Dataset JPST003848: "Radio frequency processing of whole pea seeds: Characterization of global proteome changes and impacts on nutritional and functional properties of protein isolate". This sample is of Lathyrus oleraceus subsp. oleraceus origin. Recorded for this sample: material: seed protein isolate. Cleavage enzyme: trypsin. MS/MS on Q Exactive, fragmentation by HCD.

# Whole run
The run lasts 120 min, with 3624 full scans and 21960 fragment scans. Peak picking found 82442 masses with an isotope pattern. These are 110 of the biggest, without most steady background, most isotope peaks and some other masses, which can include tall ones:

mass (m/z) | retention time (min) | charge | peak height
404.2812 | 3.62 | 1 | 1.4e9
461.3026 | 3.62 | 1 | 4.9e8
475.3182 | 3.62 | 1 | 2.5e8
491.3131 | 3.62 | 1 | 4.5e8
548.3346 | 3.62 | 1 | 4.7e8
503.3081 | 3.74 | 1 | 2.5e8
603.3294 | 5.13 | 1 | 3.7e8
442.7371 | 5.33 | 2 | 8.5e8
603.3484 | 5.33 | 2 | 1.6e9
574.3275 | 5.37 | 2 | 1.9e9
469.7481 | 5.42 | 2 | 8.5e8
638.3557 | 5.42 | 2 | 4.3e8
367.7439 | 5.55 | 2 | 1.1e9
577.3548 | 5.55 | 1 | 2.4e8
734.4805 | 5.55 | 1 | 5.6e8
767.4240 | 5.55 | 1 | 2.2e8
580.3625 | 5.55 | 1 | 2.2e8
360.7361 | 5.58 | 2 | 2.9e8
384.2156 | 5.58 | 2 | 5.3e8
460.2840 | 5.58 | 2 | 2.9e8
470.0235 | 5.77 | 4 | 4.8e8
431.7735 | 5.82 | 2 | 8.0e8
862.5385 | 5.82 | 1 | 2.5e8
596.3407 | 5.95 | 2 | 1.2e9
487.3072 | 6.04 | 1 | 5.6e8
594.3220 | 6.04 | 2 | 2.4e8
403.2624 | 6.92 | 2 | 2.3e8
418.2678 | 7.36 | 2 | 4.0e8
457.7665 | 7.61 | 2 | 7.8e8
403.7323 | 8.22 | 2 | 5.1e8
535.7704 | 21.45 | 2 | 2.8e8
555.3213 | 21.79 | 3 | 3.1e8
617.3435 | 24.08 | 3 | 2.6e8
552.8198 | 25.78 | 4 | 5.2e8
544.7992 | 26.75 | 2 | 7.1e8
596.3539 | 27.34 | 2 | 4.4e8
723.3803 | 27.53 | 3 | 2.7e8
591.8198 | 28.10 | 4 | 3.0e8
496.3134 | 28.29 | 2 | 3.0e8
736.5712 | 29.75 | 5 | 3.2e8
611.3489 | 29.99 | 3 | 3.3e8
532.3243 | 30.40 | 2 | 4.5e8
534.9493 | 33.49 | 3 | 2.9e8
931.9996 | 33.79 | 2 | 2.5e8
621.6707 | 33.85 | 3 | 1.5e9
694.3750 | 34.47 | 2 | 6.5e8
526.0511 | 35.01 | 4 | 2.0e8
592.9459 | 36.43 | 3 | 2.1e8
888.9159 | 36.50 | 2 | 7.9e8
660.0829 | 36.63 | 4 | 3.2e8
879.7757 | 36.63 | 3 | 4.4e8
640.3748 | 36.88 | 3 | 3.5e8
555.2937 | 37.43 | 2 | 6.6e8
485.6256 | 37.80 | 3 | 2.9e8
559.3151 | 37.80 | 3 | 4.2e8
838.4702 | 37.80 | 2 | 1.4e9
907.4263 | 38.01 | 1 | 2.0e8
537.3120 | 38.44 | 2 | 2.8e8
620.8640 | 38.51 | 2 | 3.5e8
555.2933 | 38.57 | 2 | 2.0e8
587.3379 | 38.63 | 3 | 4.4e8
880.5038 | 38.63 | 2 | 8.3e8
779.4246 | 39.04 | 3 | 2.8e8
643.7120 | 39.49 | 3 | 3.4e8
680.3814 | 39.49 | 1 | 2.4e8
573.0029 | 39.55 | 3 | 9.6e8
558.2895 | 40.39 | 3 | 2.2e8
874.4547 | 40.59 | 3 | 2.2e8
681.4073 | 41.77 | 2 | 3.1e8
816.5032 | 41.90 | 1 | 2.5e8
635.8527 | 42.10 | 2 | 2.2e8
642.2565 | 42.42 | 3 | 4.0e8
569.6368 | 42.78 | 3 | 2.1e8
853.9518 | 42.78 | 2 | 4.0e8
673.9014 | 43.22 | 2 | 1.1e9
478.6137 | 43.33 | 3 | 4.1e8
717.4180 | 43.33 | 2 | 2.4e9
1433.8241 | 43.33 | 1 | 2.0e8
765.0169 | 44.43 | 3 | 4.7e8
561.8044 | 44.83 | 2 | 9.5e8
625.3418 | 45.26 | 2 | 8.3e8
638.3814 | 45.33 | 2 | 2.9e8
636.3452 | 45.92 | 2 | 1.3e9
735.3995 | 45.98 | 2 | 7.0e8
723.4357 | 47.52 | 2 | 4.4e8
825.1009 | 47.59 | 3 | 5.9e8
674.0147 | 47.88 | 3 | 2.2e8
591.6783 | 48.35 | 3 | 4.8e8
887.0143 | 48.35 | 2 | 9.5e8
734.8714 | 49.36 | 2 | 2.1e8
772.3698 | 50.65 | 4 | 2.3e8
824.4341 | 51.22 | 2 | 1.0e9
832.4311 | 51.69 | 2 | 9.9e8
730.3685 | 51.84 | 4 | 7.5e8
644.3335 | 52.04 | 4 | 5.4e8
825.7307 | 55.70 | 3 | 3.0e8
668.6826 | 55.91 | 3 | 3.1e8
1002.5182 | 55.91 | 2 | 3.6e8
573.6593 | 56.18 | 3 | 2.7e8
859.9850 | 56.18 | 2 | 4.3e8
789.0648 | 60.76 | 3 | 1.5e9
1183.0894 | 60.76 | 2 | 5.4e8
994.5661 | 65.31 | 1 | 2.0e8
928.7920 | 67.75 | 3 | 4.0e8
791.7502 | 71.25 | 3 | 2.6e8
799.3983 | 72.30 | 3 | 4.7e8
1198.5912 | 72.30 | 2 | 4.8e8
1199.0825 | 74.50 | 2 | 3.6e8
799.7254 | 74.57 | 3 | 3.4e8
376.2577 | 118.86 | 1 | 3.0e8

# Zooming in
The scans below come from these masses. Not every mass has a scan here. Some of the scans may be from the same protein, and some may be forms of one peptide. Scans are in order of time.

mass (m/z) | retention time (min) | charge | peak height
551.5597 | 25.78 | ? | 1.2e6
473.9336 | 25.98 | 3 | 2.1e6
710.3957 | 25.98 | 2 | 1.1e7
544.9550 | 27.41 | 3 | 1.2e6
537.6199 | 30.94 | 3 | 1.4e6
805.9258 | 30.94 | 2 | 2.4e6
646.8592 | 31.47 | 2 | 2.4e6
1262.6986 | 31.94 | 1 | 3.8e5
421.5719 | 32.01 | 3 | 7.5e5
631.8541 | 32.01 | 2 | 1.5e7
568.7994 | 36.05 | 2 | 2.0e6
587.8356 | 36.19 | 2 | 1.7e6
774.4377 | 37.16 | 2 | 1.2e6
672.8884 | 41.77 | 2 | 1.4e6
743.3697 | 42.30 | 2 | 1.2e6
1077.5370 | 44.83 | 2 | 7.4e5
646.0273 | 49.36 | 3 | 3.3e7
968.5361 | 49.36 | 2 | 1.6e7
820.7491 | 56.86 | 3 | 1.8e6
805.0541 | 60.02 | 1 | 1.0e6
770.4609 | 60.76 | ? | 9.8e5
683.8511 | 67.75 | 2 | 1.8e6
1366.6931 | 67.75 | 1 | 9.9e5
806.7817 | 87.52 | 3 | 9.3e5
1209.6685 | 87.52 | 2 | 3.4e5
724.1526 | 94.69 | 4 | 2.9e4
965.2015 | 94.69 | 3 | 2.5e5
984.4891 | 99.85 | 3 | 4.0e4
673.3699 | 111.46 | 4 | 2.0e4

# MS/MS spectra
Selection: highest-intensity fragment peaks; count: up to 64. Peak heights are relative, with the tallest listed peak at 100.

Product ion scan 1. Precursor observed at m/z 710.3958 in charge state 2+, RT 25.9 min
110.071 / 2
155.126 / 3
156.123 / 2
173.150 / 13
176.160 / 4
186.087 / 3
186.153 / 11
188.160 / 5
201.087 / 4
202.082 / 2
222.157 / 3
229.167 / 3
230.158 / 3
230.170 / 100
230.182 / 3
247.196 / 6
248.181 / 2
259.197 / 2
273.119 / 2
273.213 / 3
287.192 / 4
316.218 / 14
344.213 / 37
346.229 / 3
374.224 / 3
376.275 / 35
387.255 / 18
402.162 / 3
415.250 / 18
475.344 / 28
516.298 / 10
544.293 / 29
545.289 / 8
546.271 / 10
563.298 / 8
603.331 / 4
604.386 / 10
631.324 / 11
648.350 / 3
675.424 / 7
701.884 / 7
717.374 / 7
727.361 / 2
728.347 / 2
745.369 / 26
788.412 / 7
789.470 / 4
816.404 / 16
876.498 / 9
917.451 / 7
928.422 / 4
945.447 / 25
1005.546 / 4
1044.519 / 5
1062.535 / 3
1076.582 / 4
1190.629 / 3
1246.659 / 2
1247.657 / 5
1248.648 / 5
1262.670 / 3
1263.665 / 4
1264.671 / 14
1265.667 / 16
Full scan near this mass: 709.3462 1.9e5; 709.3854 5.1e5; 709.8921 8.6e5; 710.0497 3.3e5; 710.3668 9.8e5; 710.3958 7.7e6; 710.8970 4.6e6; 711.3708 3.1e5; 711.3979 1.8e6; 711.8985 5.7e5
Candidates:
  (+229.16)-NAESNAEVK(+229.16): high
Peak annotations: NA internal (186.087) | AE internal (201.087) | SN internal (202.082) | cleaved tag (230.170) | SNA internal (273.119) | a1 (316.218) | b1 (344.213) | y1 (376.275) | a2 (387.255) | AESN internal (402.162) | b2 (415.250) | y2 (475.344) | a3 (516.298) | b3 (544.293) | a4 (603.331) | y3 (604.386) | b4 (631.324) | y4 (675.424) | parent-NH3++ (701.884) | a5 (717.374) | b5-H2O (727.361) | b5-NH3 (728.347) | b5 (745.369) | a6 (788.412) | y5 (789.470) | b6 (816.404) | y6 (876.498) | a7 (917.451) | b7-NH3 (928.422) | b7 (945.447) | y7 (1005.546) | b8 (1044.519) | y8 (1076.582)

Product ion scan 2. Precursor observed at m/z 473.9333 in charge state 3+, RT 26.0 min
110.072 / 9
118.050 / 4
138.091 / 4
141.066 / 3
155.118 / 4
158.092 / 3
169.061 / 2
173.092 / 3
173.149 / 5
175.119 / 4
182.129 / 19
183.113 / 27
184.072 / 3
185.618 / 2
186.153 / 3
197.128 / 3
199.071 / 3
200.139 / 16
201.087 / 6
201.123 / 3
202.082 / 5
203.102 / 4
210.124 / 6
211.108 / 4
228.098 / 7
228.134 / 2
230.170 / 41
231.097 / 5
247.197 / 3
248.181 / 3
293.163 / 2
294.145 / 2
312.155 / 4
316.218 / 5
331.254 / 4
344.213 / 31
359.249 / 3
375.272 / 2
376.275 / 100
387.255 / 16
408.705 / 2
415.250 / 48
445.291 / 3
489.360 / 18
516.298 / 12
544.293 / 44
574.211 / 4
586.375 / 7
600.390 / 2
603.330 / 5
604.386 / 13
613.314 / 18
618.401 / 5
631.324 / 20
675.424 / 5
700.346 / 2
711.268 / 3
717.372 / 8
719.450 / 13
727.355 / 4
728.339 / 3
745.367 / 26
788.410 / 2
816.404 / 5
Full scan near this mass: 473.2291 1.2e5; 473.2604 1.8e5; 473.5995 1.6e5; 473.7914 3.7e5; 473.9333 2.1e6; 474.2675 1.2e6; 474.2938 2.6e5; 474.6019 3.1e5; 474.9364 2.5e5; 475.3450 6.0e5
Same neutral mass as scan 1, in a different charge state and at about the same time. Shared peaks include that scan's b2, b3, b4, b5, b6, y1, y3 and y4.
Candidates:
  (+229.16)-NAESNAEVK(+229.16): high
Peak annotations: AE-CO internal (173.092) | SN-H2O internal (184.072) | AE internal (201.087) | SN internal (202.082) | cleaved tag (230.170) | a1 (316.218) | b1 (344.213) | y1-NH3 (359.249) | y1 (376.275) | a2 (387.255) | b2 (415.250) | a3 (516.298) | b3 (544.293) | y3-H2O (586.375) | a4 (603.330) | y3 (604.386) | b4-H2O (613.314) | b4 (631.324) | y4 (675.424) | a5 (717.372) | b5-H2O (727.355) | b5-NH3 (728.339) | b5 (745.367) | a6 (788.410) | b6 (816.404)

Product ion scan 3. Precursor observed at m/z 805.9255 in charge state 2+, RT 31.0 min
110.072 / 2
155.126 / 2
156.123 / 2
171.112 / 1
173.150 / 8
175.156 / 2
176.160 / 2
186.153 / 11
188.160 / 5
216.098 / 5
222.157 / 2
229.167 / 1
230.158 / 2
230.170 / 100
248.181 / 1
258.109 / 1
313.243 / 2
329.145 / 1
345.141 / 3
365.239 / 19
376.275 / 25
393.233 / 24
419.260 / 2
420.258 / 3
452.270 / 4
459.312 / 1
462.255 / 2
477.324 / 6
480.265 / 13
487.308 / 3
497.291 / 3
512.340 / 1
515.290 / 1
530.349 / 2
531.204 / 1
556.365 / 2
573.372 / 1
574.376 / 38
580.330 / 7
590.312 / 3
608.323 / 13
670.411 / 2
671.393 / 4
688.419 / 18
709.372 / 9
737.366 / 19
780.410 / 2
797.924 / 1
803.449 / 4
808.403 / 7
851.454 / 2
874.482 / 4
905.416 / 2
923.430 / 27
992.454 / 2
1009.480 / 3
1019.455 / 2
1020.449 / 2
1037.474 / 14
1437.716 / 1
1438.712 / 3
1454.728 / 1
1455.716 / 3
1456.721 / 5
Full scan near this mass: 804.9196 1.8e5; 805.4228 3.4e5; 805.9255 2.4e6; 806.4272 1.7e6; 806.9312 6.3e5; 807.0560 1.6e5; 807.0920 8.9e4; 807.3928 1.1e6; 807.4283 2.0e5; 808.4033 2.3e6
Candidates:
  (+229.16)-YSQEADNPTK(+229.16): high
Peak annotations: SQ internal (216.098) | cleaved tag (230.170) | QE internal (258.109) | QEA internal (329.145) | SQE internal (345.141) | a1 (365.239) | y1 (376.275) | b1 (393.233) | a2 (452.270) | y2-H2O (459.312) | b2-H2O (462.255) | y2 (477.324) | b2 (480.265) | y3-H2O (556.365) | y3 (574.376) | a3 (580.330) | b3-H2O (590.312) | b3 (608.323) | y4-H2O (670.411) | y4-NH3 (671.393) | y4 (688.419) | a4 (709.372) | b4 (737.366) | a5 (780.410) | y5 (803.449) | b5 (808.403) | y6 (874.482) | b6-H2O (905.416) | b6 (923.430) | a7 (1009.480) | b7-H2O (1019.455) | b7-NH3 (1020.449) | b7 (1037.474)

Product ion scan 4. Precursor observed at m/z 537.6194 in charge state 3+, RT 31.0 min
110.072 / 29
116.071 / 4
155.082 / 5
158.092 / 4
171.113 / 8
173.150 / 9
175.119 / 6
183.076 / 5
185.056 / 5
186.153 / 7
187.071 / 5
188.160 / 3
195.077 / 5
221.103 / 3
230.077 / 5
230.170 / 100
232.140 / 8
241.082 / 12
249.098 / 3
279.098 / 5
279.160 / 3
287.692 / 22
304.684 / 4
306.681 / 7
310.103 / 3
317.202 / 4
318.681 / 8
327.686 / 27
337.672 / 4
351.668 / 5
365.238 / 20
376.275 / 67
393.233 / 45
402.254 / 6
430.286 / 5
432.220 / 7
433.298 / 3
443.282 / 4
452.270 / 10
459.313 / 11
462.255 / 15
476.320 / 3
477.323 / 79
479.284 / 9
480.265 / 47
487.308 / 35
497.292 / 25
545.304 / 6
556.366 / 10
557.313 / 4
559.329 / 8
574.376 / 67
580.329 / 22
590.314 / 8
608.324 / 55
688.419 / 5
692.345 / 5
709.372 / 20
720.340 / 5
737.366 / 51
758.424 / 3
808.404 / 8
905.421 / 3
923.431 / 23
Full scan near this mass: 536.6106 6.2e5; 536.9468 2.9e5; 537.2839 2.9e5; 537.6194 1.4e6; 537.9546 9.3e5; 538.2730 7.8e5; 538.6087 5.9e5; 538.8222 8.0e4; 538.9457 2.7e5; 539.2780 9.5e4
Same neutral mass as scan 3, at another charge and at about the same time. The peaks in common include that scan's b3, b4, b5, b6, y1, y2, y3 and y4.
Candidates:
  (+229.16)-YSQEADNPTK(+229.16): high
Peak annotations: AD internal (187.071) | DN internal (230.077) | cleaved tag (230.170) | y3++ (287.692) | a1 (365.238) | y1 (376.275) | b1 (393.233) | a2 (452.270) | y2-H2O (459.313) | b2-H2O (462.255) | y2 (477.323) | b2 (480.265) | y3-H2O (556.366) | y3 (574.376) | a3 (580.329) | b3-H2O (590.314) | b3 (608.324) | y4 (688.419) | a4 (709.372) | b4-NH3 (720.340) | b4 (737.366) | b5 (808.404) | b6-H2O (905.421) | b6 (923.431)

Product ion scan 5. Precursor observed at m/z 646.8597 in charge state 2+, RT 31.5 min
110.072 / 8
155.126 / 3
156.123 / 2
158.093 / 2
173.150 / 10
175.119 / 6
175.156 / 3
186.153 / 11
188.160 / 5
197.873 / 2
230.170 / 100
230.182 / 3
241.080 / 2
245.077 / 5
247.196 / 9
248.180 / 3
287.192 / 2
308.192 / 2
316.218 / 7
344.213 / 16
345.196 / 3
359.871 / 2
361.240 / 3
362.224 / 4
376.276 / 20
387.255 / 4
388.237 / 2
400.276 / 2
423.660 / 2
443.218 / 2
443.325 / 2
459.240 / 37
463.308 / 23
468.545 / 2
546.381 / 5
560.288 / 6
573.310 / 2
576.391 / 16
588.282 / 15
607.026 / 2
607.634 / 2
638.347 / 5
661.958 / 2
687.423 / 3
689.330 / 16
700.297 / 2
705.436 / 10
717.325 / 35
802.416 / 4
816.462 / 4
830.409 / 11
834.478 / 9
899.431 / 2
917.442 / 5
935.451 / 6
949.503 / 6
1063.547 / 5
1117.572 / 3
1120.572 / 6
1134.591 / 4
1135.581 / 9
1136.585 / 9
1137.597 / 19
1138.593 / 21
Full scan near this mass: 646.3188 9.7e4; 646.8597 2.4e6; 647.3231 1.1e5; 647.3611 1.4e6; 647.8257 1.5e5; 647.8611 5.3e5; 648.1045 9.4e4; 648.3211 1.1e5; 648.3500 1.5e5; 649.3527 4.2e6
Candidates:
  (+229.16)-NDEELSK(+229.16): high
Peak annotations: cleaved tag (230.170) | DE internal (245.077) | a1 (316.218) | b1 (344.213) | y1 (376.276) | b2 (459.240) | y2 (463.308) | a3 (560.288) | y3 (576.391) | b3 (588.282) | parent-NH3++ (638.347) | y4-H2O (687.423) | a4 (689.330) | b4-NH3 (700.297) | y4 (705.436) | b4 (717.325) | a5 (802.416) | y5-H2O (816.462) | b5 (830.409) | y5 (834.478) | b6-H2O (899.431) | b6 (917.442) | y6 (949.503)

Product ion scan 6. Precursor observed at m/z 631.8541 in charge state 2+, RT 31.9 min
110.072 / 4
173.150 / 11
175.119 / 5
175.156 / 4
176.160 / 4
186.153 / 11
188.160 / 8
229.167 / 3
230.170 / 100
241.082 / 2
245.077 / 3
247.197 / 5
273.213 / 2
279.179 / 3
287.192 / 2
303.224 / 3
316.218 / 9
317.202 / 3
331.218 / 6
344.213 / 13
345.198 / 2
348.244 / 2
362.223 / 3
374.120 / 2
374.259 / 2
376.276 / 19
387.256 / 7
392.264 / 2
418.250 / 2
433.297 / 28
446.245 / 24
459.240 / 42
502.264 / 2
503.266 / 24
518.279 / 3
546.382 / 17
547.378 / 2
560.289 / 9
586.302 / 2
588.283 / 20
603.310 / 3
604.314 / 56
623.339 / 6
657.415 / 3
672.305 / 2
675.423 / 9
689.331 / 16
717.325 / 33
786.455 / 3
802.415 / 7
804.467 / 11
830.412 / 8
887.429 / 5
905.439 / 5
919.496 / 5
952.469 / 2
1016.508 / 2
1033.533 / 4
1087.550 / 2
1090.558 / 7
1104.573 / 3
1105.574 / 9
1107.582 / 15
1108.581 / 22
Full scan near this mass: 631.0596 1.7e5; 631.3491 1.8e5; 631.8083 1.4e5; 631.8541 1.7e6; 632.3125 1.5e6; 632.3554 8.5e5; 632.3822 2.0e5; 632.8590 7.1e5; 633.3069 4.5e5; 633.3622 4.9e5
Candidates:
  (+229.16)-NDEELGK(+229.16): high
Peak annotations: cleaved tag (230.170) | a1 (316.218) | b1 (344.213) | DEE internal (374.120) | y1 (376.276) | y2 (433.297) | b2 (459.240) | y3 (546.382) | a3 (560.289) | b3 (588.283) | parent-NH3++ (623.339) | y4-H2O (657.415) | y4 (675.423) | a4 (689.331) | b4 (717.325) | y5-H2O (786.455) | a5 (802.415) | y5 (804.467) | b5 (830.412) | b6 (887.429) | y6 (919.496)

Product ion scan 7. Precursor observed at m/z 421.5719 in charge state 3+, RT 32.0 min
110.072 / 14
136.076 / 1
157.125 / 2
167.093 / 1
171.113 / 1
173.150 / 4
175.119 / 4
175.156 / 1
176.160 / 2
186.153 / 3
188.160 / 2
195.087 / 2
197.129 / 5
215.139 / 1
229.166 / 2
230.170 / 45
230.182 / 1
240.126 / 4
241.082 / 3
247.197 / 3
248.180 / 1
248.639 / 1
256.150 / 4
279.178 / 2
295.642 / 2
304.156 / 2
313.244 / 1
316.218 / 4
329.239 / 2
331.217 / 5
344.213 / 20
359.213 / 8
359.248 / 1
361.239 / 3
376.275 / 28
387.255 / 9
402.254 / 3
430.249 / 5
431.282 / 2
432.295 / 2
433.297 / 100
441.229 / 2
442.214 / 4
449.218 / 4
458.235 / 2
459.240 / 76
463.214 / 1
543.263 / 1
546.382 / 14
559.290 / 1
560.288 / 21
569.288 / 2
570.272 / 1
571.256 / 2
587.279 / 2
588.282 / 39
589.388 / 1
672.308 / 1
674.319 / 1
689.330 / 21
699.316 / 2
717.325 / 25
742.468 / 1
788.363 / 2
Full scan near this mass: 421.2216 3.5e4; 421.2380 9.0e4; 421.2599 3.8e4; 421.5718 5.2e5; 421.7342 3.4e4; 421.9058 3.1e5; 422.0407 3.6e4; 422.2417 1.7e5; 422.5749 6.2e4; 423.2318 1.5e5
Same neutral mass as scan 6, at another charge and at about the same time. The peaks in common include that scan's b1, b2, b3, b4, y1, y2 and y3.
Candidates:
  (+229.16)-NDEELGK(+229.16): high
Peak annotations: LG internal (171.113) | cleaved tag (230.170) | a1 (316.218) | b1 (344.213) | y1-NH3 (359.248) | y1 (376.275) | y2 (433.297) | b2-H2O (441.229) | b2-NH3 (442.214) | b2 (459.240) | y3 (546.382) | a3 (560.288) | b3-H2O (570.272) | b3-NH3 (571.256) | b3 (588.282) | a4 (689.330) | b4-H2O (699.316) | b4 (717.325)

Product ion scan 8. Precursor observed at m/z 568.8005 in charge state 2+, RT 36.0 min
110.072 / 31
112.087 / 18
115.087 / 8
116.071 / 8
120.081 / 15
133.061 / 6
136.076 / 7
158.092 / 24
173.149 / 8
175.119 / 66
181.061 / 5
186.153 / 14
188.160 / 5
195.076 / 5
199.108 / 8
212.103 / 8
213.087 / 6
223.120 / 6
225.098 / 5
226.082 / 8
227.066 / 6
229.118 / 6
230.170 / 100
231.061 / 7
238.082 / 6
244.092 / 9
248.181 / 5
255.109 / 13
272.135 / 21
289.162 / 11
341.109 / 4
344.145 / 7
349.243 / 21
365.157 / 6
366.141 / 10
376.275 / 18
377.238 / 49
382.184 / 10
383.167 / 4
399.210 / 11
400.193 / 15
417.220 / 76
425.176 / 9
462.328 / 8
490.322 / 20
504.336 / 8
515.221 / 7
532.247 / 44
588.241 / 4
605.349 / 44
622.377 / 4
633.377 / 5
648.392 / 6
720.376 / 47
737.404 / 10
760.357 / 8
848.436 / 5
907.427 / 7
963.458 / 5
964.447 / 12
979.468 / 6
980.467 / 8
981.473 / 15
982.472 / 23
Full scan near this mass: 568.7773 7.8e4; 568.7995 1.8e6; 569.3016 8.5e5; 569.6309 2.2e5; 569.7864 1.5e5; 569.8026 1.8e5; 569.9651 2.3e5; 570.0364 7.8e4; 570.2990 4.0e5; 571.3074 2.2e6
Candidates:
  (+229.16)-FLDDQNR: high
Peak annotations: imm R-NH3 (112.087) | imm F (120.081) | y1-NH3 (158.092) | y1 (175.119) | LD internal (229.118) | cleaved tag (230.170) | DD internal (231.061) | DQ internal (244.092) | y2-NH3 (272.135) | y2 (289.162) | LDD internal (344.145) | a1 (349.243) | b1 (377.238) | y3-H2O (399.210) | y3-NH3 (400.193) | y3 (417.220) | a2 (462.328) | b2 (490.322) | y4-NH3 (515.221) | y4 (532.247) | b3 (605.349) | b4 (720.376) | y6 (760.357) | b5 (848.436)

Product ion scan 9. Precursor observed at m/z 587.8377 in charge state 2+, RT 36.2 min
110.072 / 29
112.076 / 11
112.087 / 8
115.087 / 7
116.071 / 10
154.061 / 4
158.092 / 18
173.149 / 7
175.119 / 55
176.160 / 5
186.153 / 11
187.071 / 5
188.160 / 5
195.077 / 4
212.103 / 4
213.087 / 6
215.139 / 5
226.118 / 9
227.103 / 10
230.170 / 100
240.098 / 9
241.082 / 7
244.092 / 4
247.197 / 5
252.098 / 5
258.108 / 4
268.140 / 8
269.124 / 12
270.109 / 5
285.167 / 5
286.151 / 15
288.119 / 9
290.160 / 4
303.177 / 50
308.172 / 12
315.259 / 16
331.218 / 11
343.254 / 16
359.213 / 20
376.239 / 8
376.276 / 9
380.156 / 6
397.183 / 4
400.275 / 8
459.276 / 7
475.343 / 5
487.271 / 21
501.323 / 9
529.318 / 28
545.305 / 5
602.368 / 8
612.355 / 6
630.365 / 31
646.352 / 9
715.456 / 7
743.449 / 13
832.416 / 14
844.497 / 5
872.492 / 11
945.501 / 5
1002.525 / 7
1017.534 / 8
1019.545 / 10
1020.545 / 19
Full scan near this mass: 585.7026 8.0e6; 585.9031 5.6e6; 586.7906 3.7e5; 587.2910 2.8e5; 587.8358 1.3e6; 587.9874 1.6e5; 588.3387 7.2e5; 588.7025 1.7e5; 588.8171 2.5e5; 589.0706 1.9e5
Candidates:
  (+229.16)-IGETLEQR: high
Peak annotations: imm R-NH3 (112.087) | y1-NH3 (158.092) | y1 (175.119) | cleaved tag (230.170) | GET-H2O internal (270.109) | y2-H2O (285.167) | y2-NH3 (286.151) | GET internal (288.119) | y2 (303.177) | a1 (315.259) | b1 (343.254) | b2 (400.275) | a3 (501.323) | b3 (529.318) | y4 (545.305) | a4 (602.368) | b4-H2O (612.355) | b4 (630.365) | y5 (646.352) | a5 (715.456) | b5 (743.449) | y7 (832.416) | a6 (844.497) | b6 (872.492)

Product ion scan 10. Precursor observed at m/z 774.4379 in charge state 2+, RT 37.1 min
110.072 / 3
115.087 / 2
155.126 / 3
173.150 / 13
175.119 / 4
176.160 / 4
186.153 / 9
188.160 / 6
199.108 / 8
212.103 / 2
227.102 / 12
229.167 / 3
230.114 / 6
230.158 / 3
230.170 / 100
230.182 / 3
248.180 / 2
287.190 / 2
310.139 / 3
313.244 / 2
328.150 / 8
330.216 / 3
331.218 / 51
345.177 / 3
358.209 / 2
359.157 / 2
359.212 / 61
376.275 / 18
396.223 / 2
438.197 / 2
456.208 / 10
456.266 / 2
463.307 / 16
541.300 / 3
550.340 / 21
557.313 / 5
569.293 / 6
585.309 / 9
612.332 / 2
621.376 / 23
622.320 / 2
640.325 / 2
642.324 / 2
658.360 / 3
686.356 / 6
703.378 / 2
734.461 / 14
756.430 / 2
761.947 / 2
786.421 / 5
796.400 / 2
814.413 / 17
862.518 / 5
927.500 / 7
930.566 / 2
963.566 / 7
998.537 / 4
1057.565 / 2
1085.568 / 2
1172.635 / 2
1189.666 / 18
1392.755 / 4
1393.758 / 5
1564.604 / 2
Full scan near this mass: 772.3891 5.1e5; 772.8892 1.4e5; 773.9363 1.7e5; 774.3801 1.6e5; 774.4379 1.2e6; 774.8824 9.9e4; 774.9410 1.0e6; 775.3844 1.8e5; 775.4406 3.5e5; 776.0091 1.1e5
Candidates:
  (+229.16)-EPETQLASSK(+229.16): high
Peak annotations: PE-CO internal (199.108) | TQ-H2O internal (212.103) | PE internal (227.102) | TQ internal (230.114) | cleaved tag (230.170) | PET-H2O internal (310.139) | PET internal (328.150) | a1 (331.218) | ETQ internal (359.157) | b1 (359.212) | y1 (376.275) | PETQ internal (456.208) | b2 (456.266) | y2 (463.307) | y3 (550.340) | a3 (557.313) | PETQL internal (569.293) | b3 (585.309) | y4 (621.376) | a4 (658.360) | b4 (686.356) | y5 (734.461) | a5 (786.421) | b5-H2O (796.400) | b5 (814.413) | y6 (862.518) | b6 (927.500) | y7 (963.566) | b7 (998.537) | b8 (1085.568) | y9-NH3 (1172.635) | y9 (1189.666)

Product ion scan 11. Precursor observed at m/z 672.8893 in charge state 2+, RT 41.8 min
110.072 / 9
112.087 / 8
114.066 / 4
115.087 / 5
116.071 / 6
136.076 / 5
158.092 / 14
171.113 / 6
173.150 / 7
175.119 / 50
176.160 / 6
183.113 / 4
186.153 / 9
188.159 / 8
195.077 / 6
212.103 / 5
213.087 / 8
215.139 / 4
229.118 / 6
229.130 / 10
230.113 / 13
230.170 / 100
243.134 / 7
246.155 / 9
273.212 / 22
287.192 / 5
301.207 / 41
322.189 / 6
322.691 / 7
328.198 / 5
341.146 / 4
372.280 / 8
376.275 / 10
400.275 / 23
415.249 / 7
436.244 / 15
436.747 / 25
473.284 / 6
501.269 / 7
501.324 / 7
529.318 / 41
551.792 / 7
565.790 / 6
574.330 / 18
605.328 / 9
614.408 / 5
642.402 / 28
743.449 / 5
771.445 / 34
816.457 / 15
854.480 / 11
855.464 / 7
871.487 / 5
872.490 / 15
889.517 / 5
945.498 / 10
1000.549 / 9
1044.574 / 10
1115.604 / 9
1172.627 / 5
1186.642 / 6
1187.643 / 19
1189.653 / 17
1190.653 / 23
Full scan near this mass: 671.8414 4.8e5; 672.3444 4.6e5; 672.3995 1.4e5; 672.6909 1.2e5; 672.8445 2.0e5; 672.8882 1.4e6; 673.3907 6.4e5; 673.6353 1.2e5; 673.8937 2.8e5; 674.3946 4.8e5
Candidates:
  (+229.16)-AVELETQVAR: high
Peak annotations: imm R-NH3 (112.087) | y1-NH3 (158.092) | VA internal (171.113) | y1 (175.119) | TQ-H2O internal (212.103) | EL-CO internal (215.139) | VE internal (229.118) | y2-NH3 (229.130) | TQ internal (230.113) | cleaved tag (230.170) | EL internal (243.134) | y2 (246.155) | a1 (273.212) | b1 (301.207) | y3-NH3 (328.198) | a2 (372.280) | b2 (400.275) | y4 (473.284) | a3 (501.324) | b3 (529.318) | y5 (574.330) | a4 (614.408) | b4 (642.402) | a5 (743.449) | b5 (771.445) | y7 (816.457) | b6-H2O (854.480) | b6 (872.490) | y8 (945.498) | b7 (1000.549) | y9 (1044.574)

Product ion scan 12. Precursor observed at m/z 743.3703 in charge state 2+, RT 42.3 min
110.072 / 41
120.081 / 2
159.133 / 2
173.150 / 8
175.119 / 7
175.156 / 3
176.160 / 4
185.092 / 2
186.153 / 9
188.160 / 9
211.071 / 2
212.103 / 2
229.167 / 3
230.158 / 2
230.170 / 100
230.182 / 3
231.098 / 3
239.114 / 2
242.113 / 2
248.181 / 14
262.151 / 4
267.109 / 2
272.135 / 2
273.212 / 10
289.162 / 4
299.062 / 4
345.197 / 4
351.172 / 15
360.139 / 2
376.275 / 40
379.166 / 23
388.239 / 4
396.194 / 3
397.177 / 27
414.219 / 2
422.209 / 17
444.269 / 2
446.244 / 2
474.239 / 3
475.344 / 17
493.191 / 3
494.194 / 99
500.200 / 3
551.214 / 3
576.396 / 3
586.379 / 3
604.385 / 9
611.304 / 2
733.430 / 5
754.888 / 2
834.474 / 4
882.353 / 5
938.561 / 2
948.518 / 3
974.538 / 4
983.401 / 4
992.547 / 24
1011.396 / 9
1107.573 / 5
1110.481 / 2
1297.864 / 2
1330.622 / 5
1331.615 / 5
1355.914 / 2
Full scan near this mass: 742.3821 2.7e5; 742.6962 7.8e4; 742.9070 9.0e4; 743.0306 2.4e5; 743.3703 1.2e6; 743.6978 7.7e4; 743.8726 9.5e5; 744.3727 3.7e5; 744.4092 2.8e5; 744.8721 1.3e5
Candidates:
  [+229.1629]-C[+45.9877]N[+0.9840]GTTEEVK[+229.1629]: fairly high
Peak annotations: cleaved tag (230.170) | TE internal (231.098) | a1 (351.172) | TEE internal (360.139) | y1 (376.275) | b1 (379.166) | y2 (475.344) | b2 (494.194) | b3 (551.214) | y3-H2O (586.379) | y3 (604.385) | y4 (733.430) | y5 (834.474) | b6 (882.353) | y7-H2O (974.538) | a7 (983.401) | y7 (992.547) | b7 (1011.396) | y8 (1107.573)

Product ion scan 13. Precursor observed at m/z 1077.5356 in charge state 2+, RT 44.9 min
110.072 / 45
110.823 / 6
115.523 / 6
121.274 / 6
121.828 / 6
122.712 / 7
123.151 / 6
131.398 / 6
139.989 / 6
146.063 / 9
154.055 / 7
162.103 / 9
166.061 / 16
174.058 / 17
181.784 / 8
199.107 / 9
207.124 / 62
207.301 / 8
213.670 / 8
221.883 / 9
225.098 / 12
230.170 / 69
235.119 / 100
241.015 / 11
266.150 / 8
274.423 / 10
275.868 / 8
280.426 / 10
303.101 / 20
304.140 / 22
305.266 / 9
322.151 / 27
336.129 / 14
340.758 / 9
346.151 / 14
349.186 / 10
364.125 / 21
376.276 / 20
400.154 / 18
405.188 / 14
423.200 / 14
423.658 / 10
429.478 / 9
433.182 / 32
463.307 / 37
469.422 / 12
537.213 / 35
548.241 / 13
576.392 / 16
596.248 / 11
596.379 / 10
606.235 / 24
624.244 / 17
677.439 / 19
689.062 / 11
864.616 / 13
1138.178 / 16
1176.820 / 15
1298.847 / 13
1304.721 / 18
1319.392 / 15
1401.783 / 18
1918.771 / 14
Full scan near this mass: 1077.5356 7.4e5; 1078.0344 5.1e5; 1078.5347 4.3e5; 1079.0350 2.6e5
Candidates:
  (+42.01)-MEPHSEPPATATGETISK(+229.16): high
Peak annotations: imm H (110.072) | a1 (146.063) | b1 (174.058) | cleaved tag (230.170) | PPA internal (266.150) | b2 (303.101) | PHS-H2O internal (304.140) | PHS internal (322.151) | y1 (376.276) | b3 (400.154) | y2 (463.307) | b4 (537.213) | y3 (576.392) | a5 (596.248) | b5-H2O (606.235) | b5 (624.244) | y4 (677.439) | y11 (1304.721) | y12 (1401.783)

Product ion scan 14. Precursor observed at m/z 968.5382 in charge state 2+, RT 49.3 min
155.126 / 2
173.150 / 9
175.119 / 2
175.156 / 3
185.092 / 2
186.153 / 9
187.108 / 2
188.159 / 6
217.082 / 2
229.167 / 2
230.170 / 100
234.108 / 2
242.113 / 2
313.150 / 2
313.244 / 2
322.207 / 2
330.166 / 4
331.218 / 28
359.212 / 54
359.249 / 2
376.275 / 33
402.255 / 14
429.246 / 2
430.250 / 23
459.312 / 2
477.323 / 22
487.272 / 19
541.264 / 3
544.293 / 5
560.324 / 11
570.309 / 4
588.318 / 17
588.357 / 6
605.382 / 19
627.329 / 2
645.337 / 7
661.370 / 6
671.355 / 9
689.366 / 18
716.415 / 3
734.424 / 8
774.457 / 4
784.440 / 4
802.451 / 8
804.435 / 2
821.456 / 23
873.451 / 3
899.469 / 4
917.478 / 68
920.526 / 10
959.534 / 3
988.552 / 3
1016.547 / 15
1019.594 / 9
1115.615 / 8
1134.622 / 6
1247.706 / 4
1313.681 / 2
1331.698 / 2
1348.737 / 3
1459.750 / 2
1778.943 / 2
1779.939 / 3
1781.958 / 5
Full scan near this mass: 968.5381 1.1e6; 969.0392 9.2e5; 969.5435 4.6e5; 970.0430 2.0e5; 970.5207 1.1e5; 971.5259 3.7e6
Candidates:
  (+229.16)-EAGTTLDVVSEQTK(+229.16): high
Peak annotations: VS internal (187.108) | SE internal (217.082) | cleaved tag (230.170) | TLD internal (330.166) | a1 (331.218) | b1 (359.212) | y1-NH3 (359.249) | y1 (376.275) | a2 (402.255) | b2 (430.250) | y2-H2O (459.312) | y2 (477.323) | b3 (487.272) | a4 (560.324) | b4-H2O (570.309) | b4 (588.318) | y3-NH3 (588.357) | y3 (605.382) | a5 (661.370) | b5-H2O (671.355) | b5 (689.366) | y4-H2O (716.415) | y4 (734.424) | a6 (774.457) | b6-H2O (784.440) | b6 (802.451) | y5-NH3 (804.435) | y5 (821.456) | b7-H2O (899.469) | b7 (917.478) | y6 (920.526) | parent-H2O++ (959.534) | a8 (988.552) | b8 (1016.547) | y7 (1019.594) | b9 (1115.615) | y8 (1134.622) | y9 (1247.706) | b11-H2O (1313.681) | b11 (1331.698) | b12 (1459.750)

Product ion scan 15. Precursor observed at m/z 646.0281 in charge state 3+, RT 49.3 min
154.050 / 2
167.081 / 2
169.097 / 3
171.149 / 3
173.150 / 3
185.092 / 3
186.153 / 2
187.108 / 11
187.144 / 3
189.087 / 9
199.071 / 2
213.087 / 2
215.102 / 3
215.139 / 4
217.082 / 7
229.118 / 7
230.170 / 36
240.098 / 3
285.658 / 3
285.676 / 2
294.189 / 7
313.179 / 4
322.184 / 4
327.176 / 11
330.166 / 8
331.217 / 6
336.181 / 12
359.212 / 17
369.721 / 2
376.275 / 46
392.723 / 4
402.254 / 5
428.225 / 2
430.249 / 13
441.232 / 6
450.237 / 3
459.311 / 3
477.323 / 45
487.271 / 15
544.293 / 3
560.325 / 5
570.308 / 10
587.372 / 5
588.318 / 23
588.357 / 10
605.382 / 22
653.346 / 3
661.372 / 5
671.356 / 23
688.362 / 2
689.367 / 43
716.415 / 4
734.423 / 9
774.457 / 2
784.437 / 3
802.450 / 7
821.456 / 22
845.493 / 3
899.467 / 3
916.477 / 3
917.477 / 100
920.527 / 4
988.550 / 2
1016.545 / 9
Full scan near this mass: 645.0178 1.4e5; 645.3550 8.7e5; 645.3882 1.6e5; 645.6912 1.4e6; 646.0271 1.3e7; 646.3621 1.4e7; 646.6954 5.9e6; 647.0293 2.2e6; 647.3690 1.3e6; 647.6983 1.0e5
The same neutral mass as scan 14, at another charge and at about the same time. Recurring here: scan 14's b7, b8, y1, y2, y3, y4, y5 and y6.
Candidates:
  (+229.16)-EAGTTLDVVSEQTK(+229.16): high
Peak annotations: VS-H2O internal (169.097) | VS internal (187.108) | TL-CO internal (187.144) | SE-CO internal (189.087) | SE-H2O internal (199.071) | DV internal (215.102) | TL internal (215.139) | SE internal (217.082) | LD internal (229.118) | cleaved tag (230.170) | y3-H2O++ (294.189) | TLD internal (330.166) | a1 (331.217) | b1 (359.212) | y1 (376.275) | a2 (402.254) | b2 (430.249) | y2-H2O (459.311) | y2 (477.323) | b3 (487.271) | a4 (560.325) | b4-H2O (570.308) | y3-H2O (587.372) | b4 (588.318) | y3-NH3 (588.357) | y3 (605.382) | a5 (661.372) | b5-H2O (671.356) | b5 (689.367) | y4-H2O (716.415) | y4 (734.423) | a6 (774.457) | b6-H2O (784.437) | b6 (802.450) | y5 (821.456) | b7-H2O (899.467) | b7 (917.477) | y6 (920.527) | a8 (988.550) | b8 (1016.545)

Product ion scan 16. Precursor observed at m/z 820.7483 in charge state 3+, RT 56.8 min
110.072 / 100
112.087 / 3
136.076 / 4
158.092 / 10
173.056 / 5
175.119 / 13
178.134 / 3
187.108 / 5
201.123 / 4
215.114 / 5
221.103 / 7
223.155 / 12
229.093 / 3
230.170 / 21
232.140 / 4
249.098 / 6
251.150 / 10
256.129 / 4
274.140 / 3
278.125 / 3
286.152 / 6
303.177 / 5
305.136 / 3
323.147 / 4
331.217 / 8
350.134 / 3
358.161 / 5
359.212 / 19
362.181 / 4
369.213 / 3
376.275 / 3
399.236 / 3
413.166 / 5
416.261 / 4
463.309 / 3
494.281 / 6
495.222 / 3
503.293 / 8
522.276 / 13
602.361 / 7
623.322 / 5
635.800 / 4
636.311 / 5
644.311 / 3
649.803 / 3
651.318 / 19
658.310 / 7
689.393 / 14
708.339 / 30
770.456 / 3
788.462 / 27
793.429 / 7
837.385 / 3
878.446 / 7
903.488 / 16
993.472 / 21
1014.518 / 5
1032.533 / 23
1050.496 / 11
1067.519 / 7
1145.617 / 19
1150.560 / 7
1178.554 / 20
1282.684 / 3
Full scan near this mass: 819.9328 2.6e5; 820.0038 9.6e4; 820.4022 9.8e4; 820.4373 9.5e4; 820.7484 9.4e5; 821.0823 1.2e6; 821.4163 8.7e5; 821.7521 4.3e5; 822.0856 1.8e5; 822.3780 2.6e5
Candidates:
  (+229.16)-EYEGLGDGQHLEDVSVSLAGR: high
Peak annotations: imm H (110.072) | imm R-NH3 (112.087) | imm Y (136.076) | y1-NH3 (158.092) | GD internal (173.056) | y1 (175.119) | VS internal (187.108) | SL internal (201.123) | y2-NH3 (215.114) | HL-CO internal (223.155) | cleaved tag (230.170) | y2 (232.140) | HL internal (251.150) | SVS-H2O internal (256.129) | SVS internal (274.140) | y3-NH3 (286.152) | y3 (303.177) | GQH internal (323.147) | a1 (331.217) | YEG internal (350.134) | LED internal (358.161) | b1 (359.212) | y4-NH3 (399.236) | y4 (416.261) | a2 (494.281) | HLED internal (495.222) | y5 (503.293) | b2 (522.276) | y6 (602.361) | a3 (623.322) | b3 (651.318) | b10++ (658.310) | y7 (689.393) | b4 (708.339) | y8-H2O (770.456) | y8 (788.462) | b6 (878.446) | y9 (903.488) | b7 (993.472) | y10-H2O (1014.518) | y10 (1032.533) | b8 (1050.496) | y11 (1145.617) | a9 (1150.560) | b9 (1178.554) | y12 (1282.684)

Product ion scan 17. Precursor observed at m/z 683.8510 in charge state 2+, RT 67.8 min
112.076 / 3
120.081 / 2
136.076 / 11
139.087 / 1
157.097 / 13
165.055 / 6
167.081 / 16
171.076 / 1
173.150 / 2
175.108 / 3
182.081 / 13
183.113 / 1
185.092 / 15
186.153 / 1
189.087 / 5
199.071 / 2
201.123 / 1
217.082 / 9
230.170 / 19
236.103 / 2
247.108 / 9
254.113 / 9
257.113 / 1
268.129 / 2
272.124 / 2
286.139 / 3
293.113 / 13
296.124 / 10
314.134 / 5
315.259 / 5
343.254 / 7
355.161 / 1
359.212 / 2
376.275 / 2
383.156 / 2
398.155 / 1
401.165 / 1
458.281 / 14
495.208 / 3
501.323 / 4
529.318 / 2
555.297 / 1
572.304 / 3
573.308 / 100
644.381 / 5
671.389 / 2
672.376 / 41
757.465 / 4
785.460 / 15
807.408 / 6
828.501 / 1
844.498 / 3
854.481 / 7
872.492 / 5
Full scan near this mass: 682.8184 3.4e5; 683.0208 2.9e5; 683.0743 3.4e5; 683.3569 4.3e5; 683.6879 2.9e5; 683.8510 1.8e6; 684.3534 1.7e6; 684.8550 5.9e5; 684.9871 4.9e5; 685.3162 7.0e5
Candidates:
  (+229.16)-IDDVISPSEY: high
Peak annotations: imm Y (136.076) | SP-CO internal (157.097) | SP-H2O internal (167.081) | y1 (182.081) | IS-H2O internal (183.113) | SP internal (185.092) | SE-CO internal (189.087) | SE-H2O internal (199.071) | IS internal (201.123) | SE internal (217.082) | cleaved tag (230.170) | SPS-H2O internal (254.113) | SPS internal (272.124) | y2-H2O (293.113) | PSE-H2O internal (296.124) | PSE internal (314.134) | a1 (315.259) | b1 (343.254) | y3 (398.155) | SPSE internal (401.165) | b2 (458.281) | y4 (495.208) | b3-H2O (555.297) | b3 (573.308) | a4 (644.381) | b4 (672.376) | a5 (757.465) | b5 (785.460) | a6 (844.498) | b6-H2O (854.481) | b6 (872.492)

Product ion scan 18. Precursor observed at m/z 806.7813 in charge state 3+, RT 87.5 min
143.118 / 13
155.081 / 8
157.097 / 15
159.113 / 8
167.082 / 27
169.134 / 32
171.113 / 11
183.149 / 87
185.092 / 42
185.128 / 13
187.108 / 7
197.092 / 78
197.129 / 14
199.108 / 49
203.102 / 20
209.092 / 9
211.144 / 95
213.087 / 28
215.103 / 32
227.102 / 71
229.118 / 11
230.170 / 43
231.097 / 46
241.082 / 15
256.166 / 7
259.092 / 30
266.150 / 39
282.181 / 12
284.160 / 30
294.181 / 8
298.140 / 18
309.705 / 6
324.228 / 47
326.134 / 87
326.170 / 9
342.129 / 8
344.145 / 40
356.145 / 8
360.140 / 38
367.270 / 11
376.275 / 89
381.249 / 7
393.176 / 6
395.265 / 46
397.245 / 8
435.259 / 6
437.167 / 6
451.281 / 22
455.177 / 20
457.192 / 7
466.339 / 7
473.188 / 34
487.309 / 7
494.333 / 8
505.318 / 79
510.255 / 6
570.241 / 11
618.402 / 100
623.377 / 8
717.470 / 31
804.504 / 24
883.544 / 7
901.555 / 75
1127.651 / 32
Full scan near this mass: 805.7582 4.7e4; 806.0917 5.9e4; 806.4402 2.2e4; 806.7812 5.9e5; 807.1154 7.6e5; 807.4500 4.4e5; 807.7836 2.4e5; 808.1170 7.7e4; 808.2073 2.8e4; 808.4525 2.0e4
Candidates:
  (+42.01)-ATEEPIIAVEPVPEPSVLEK(+229.16): high
Peak annotations: AV-CO internal (143.118) | PS-CO internal (157.097) | PS-H2O internal (167.082) | PV-CO internal (169.134) | AV internal (171.113) | PI-CO internal (183.149) | PS internal (185.092) | IA internal (185.128) | a2 (187.108) | b2-H2O (197.092) | PV internal (197.129) | EP-CO internal (199.108) | TE-CO internal (203.102) | EP-H2O internal (209.092) | PI internal (211.144) | TE-H2O internal (213.087) | b2 (215.103) | EP internal (227.102) | VE internal (229.118) | cleaved tag (230.170) | TE internal (231.097) | EE-H2O internal (241.082) | EE internal (259.092) | PSV-H2O internal (266.150) | PSV internal (284.160) | PVP internal (294.181) | y3++ (309.705) | PII internal (324.228) | b3-H2O (326.134) | VEP internal (326.170) | TEE-H2O internal (342.129) | b3 (344.145) | EEP internal (356.145) | TEE internal (360.140) | y1 (376.275) | PIIA internal (395.265) | PSVL internal (397.245) | y6++ (451.281) | b4-H2O (455.177) | TEEP internal (457.192) | b4 (473.188) | y2-H2O (487.309) | PIIAV internal (494.333) | y2 (505.318) | PEPSV internal (510.255) | b5 (570.241) | y3 (618.402) | PIIAVE internal (623.377) | y4 (717.470) | y5 (804.504) | y6-H2O (883.544) | y6 (901.555) | y8 (1127.651)

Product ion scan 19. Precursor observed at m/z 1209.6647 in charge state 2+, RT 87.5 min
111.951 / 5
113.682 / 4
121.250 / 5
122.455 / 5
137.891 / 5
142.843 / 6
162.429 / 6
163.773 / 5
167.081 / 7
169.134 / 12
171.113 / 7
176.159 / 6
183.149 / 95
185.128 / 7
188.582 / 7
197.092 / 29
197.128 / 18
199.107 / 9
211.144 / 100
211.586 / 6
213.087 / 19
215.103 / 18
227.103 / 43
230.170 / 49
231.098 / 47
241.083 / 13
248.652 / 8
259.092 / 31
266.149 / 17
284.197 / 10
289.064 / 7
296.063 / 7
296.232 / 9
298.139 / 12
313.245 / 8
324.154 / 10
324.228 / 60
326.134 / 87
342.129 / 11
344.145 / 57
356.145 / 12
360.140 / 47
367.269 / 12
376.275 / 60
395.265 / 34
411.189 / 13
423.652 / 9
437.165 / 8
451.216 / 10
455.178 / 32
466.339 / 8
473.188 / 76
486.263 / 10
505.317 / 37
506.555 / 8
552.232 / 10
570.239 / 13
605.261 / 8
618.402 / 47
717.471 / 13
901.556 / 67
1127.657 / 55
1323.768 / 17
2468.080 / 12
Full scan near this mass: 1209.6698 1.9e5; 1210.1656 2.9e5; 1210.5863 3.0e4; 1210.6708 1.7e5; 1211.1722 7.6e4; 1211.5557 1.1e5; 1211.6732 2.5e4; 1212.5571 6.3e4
Same neutral mass as scan 18, at another charge and at about the same time. Recurring here: scan 18's b4, b5, y1, y2, y3, y4, y6 and y8.
Candidates:
  (+42.01)-ATEEPIIAVEPVPEPSVLEK(+229.16): high
Peak annotations: PV-CO internal (169.134) | AV internal (171.113) | PI-CO internal (183.149) | IA internal (185.128) | b2-H2O (197.092) | PV internal (197.128) | EP-CO internal (199.107) | PI internal (211.144) | TE-H2O internal (213.087) | b2 (215.103) | EP internal (227.103) | cleaved tag (230.170) | TE internal (231.098) | EE-H2O internal (241.083) | EE internal (259.092) | IAV internal (284.197) | PEP internal (324.154) | PII internal (324.228) | b3-H2O (326.134) | TEE-H2O internal (342.129) | b3 (344.145) | EEP internal (356.145) | TEE internal (360.140) | y1 (376.275) | PIIA internal (395.265) | PEPS internal (411.189) | b4-H2O (455.178) | b4 (473.188) | y2 (505.317) | b5-H2O (552.232) | b5 (570.239) | y3 (618.402) | y4 (717.471) | y6 (901.556) | y8 (1127.657) | y10 (1323.768)

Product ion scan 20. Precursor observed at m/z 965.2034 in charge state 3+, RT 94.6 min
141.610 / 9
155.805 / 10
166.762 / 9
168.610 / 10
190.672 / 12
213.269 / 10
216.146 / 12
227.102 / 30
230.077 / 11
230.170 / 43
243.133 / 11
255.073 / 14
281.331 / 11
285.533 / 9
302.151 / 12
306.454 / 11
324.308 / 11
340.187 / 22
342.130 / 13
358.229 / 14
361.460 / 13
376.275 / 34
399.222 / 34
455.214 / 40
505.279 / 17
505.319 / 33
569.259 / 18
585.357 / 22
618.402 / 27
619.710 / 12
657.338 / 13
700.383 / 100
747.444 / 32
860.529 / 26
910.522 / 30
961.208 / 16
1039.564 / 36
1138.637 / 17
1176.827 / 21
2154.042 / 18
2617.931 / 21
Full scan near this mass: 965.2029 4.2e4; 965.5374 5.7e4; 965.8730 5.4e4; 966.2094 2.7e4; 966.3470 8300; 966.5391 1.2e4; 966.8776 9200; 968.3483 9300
Candidates:
  (+229.16)-QLNDPLEVVDPEIDNIIELEK(+229.16): high
Peak annotations: PE internal (227.102) | ND internal (230.077) | cleaved tag (230.170) | LE internal (243.133) | PLE internal (340.187) | DPE internal (342.130) | b1 (358.229) | y1 (376.275) | DPLE internal (455.214) | y2 (505.319) | PEIDN internal (569.259) | b3 (585.357) | y3 (618.402) | b4 (700.383) | y4 (747.444) | y5 (860.529) | b6 (910.522) | b7 (1039.564) | b8 (1138.637)

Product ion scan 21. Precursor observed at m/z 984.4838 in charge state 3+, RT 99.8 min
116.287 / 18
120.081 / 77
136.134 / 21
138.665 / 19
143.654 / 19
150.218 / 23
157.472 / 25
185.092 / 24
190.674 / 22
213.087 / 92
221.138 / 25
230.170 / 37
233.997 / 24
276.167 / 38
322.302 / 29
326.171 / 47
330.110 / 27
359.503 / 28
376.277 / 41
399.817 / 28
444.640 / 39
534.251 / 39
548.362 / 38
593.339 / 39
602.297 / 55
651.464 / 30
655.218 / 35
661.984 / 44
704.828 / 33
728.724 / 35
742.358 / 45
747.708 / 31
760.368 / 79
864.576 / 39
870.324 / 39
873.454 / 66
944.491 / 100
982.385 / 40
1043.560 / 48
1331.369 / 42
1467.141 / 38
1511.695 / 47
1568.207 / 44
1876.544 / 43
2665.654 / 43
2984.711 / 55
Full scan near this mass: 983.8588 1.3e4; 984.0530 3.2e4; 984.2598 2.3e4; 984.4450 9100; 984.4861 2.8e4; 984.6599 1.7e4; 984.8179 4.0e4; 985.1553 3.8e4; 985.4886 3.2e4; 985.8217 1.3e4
Candidates:
  (+229.16)-ENEASLAVLPDLFVELDSMDEETR: fairly high
Peak annotations: imm F (120.081) | cleaved tag (230.170) | y2 (276.167) | LPD internal (326.171) | y4 (534.251) | b3 (602.297) | b5-H2O (742.358) | b5 (760.368) | b6 (873.454) | b7 (944.491) | y8 (982.385) | b8 (1043.560)

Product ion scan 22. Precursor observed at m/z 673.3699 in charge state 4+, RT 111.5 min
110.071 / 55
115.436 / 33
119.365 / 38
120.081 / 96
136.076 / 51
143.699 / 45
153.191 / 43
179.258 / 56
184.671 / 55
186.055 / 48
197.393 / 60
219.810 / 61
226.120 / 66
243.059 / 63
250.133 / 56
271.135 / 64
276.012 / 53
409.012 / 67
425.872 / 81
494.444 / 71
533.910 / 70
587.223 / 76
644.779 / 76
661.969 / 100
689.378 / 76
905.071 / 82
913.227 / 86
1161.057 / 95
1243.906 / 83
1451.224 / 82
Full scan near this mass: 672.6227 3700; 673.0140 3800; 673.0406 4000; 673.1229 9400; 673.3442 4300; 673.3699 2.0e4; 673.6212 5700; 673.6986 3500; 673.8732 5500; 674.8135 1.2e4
Candidates: none found

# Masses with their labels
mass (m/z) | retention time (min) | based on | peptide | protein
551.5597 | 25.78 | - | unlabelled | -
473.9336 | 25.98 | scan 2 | (+229.16)-NAESNAEVK(+229.16) | 60S ribosomal protein L17B (A0A9D4WR25)
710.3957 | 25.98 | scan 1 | (+229.16)-NAESNAEVK(+229.16) | 60S ribosomal protein L17B (A0A9D4WR25)
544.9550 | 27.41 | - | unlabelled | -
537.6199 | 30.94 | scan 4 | (+229.16)-YSQEADNPTK(+229.16) | 60S ribosomal protein L17B (A0A9D4WR25)
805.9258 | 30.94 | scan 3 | (+229.16)-YSQEADNPTK(+229.16) | 60S ribosomal protein L17B (A0A9D4WR25)
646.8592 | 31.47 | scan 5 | (+229.16)-NDEELSK(+229.16) | a variant or close relative of Histone H2A.1 (P25470)
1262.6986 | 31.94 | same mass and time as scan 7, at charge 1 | (+229.16)-NDEELGK(+229.16) | Histone H2A.1 (P25470)
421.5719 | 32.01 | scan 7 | (+229.16)-NDEELGK(+229.16) | Histone H2A.1 (P25470)
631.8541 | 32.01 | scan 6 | (+229.16)-NDEELGK(+229.16) | Histone H2A.1 (P25470)
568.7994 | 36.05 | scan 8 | (+229.16)-FLDDQNR | Retroviral polymerase SH3-like domain-containing protein (A0A9D4X6H8)
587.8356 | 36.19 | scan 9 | (+229.16)-IGETLEQR | Triose-phosphate isomerase (A0A9D5ANH2)
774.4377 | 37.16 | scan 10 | (+229.16)-EPETQLASSK(+229.16) | a variant or close relative of 60S ribosomal protein L17B (A0A9D4WR25)
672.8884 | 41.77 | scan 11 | (+229.16)-AVELETQVAR | Peroxisomal and mitochondrial division factor 2-like (A0A9D5B7B8)
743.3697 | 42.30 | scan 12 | [+229.1629]-C[+45.9877]N[+0.9840]GTTEEVK[+229.1629] | Triose-phosphate isomerase (A0A9D5ANH2)
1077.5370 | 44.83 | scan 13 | (+42.01)-MEPHSEPPATATGETISK(+229.16) | Lysine--tRNA ligase (A0A9D5GYN3)
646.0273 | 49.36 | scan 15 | (+229.16)-EAGTTLDVVSEQTK(+229.16) | Triose-phosphate isomerase (A0A9D5ANH2)
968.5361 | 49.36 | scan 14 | (+229.16)-EAGTTLDVVSEQTK(+229.16) | Triose-phosphate isomerase (A0A9D5ANH2)
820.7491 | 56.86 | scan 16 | (+229.16)-EYEGLGDGQHLEDVSVSLAGR | Lysine--tRNA ligase (A0A9D5GYN3)
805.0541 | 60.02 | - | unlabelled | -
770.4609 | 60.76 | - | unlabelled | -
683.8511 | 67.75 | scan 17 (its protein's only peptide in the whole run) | (+229.16)-IDDVISPSEY | T-complex protein 1 subunit epsilon (A0A9D4WQZ2) (rests on one peptide)
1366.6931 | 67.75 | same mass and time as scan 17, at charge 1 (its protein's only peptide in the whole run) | (+229.16)-IDDVISPSEY | T-complex protein 1 subunit epsilon (A0A9D4WQZ2) (rests on one peptide)
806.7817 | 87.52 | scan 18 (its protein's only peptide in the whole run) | (+42.01)-ATEEPIIAVEPVPEPSVLEK(+229.16) | His5 (rests on one peptide)
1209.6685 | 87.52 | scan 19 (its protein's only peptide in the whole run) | (+42.01)-ATEEPIIAVEPVPEPSVLEK(+229.16) | His5 (rests on one peptide)
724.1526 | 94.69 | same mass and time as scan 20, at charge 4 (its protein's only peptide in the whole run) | (+229.16)-QLNDPLEVVDPEIDNIIELEK(+229.16) | Serine hydroxymethyltransferase (A0A9D4YA55) (rests on one peptide)
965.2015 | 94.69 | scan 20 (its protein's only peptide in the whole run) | (+229.16)-QLNDPLEVVDPEIDNIIELEK(+229.16) | Serine hydroxymethyltransferase (A0A9D4YA55) (rests on one peptide)
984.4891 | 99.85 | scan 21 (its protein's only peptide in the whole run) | (+229.16)-ENEASLAVLPDLFVELDSMDEETR | Pantothenate kinase 2 (A0A9D4WQ95) (rests on one peptide)
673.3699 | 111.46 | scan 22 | unlabelled | -

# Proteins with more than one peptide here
- Scans 1, 2, 3, 4 and 10: 3 peptides of 60S ribosomal protein L17B (KIW84_052879, A0A9D4WR25) or of its close relatives.
- Scans 5, 6 and 7: 2 peptides of Histone H2A.1 (P25470) or of its close relatives.
- Scans 9, 12, 14 and 15: 3 peptides of Triose-phosphate isomerase (KIW84_057850, A0A9D5ANH2). These scans cover residues 13-21 and 128-149 of its 252 residues.
- Scans 13 and 16: 2 peptides of Lysine--tRNA ligase (KIW84_014071, A0A9D5GYN3). These scans cover residues 1-18 and 104-124 of its 595 residues.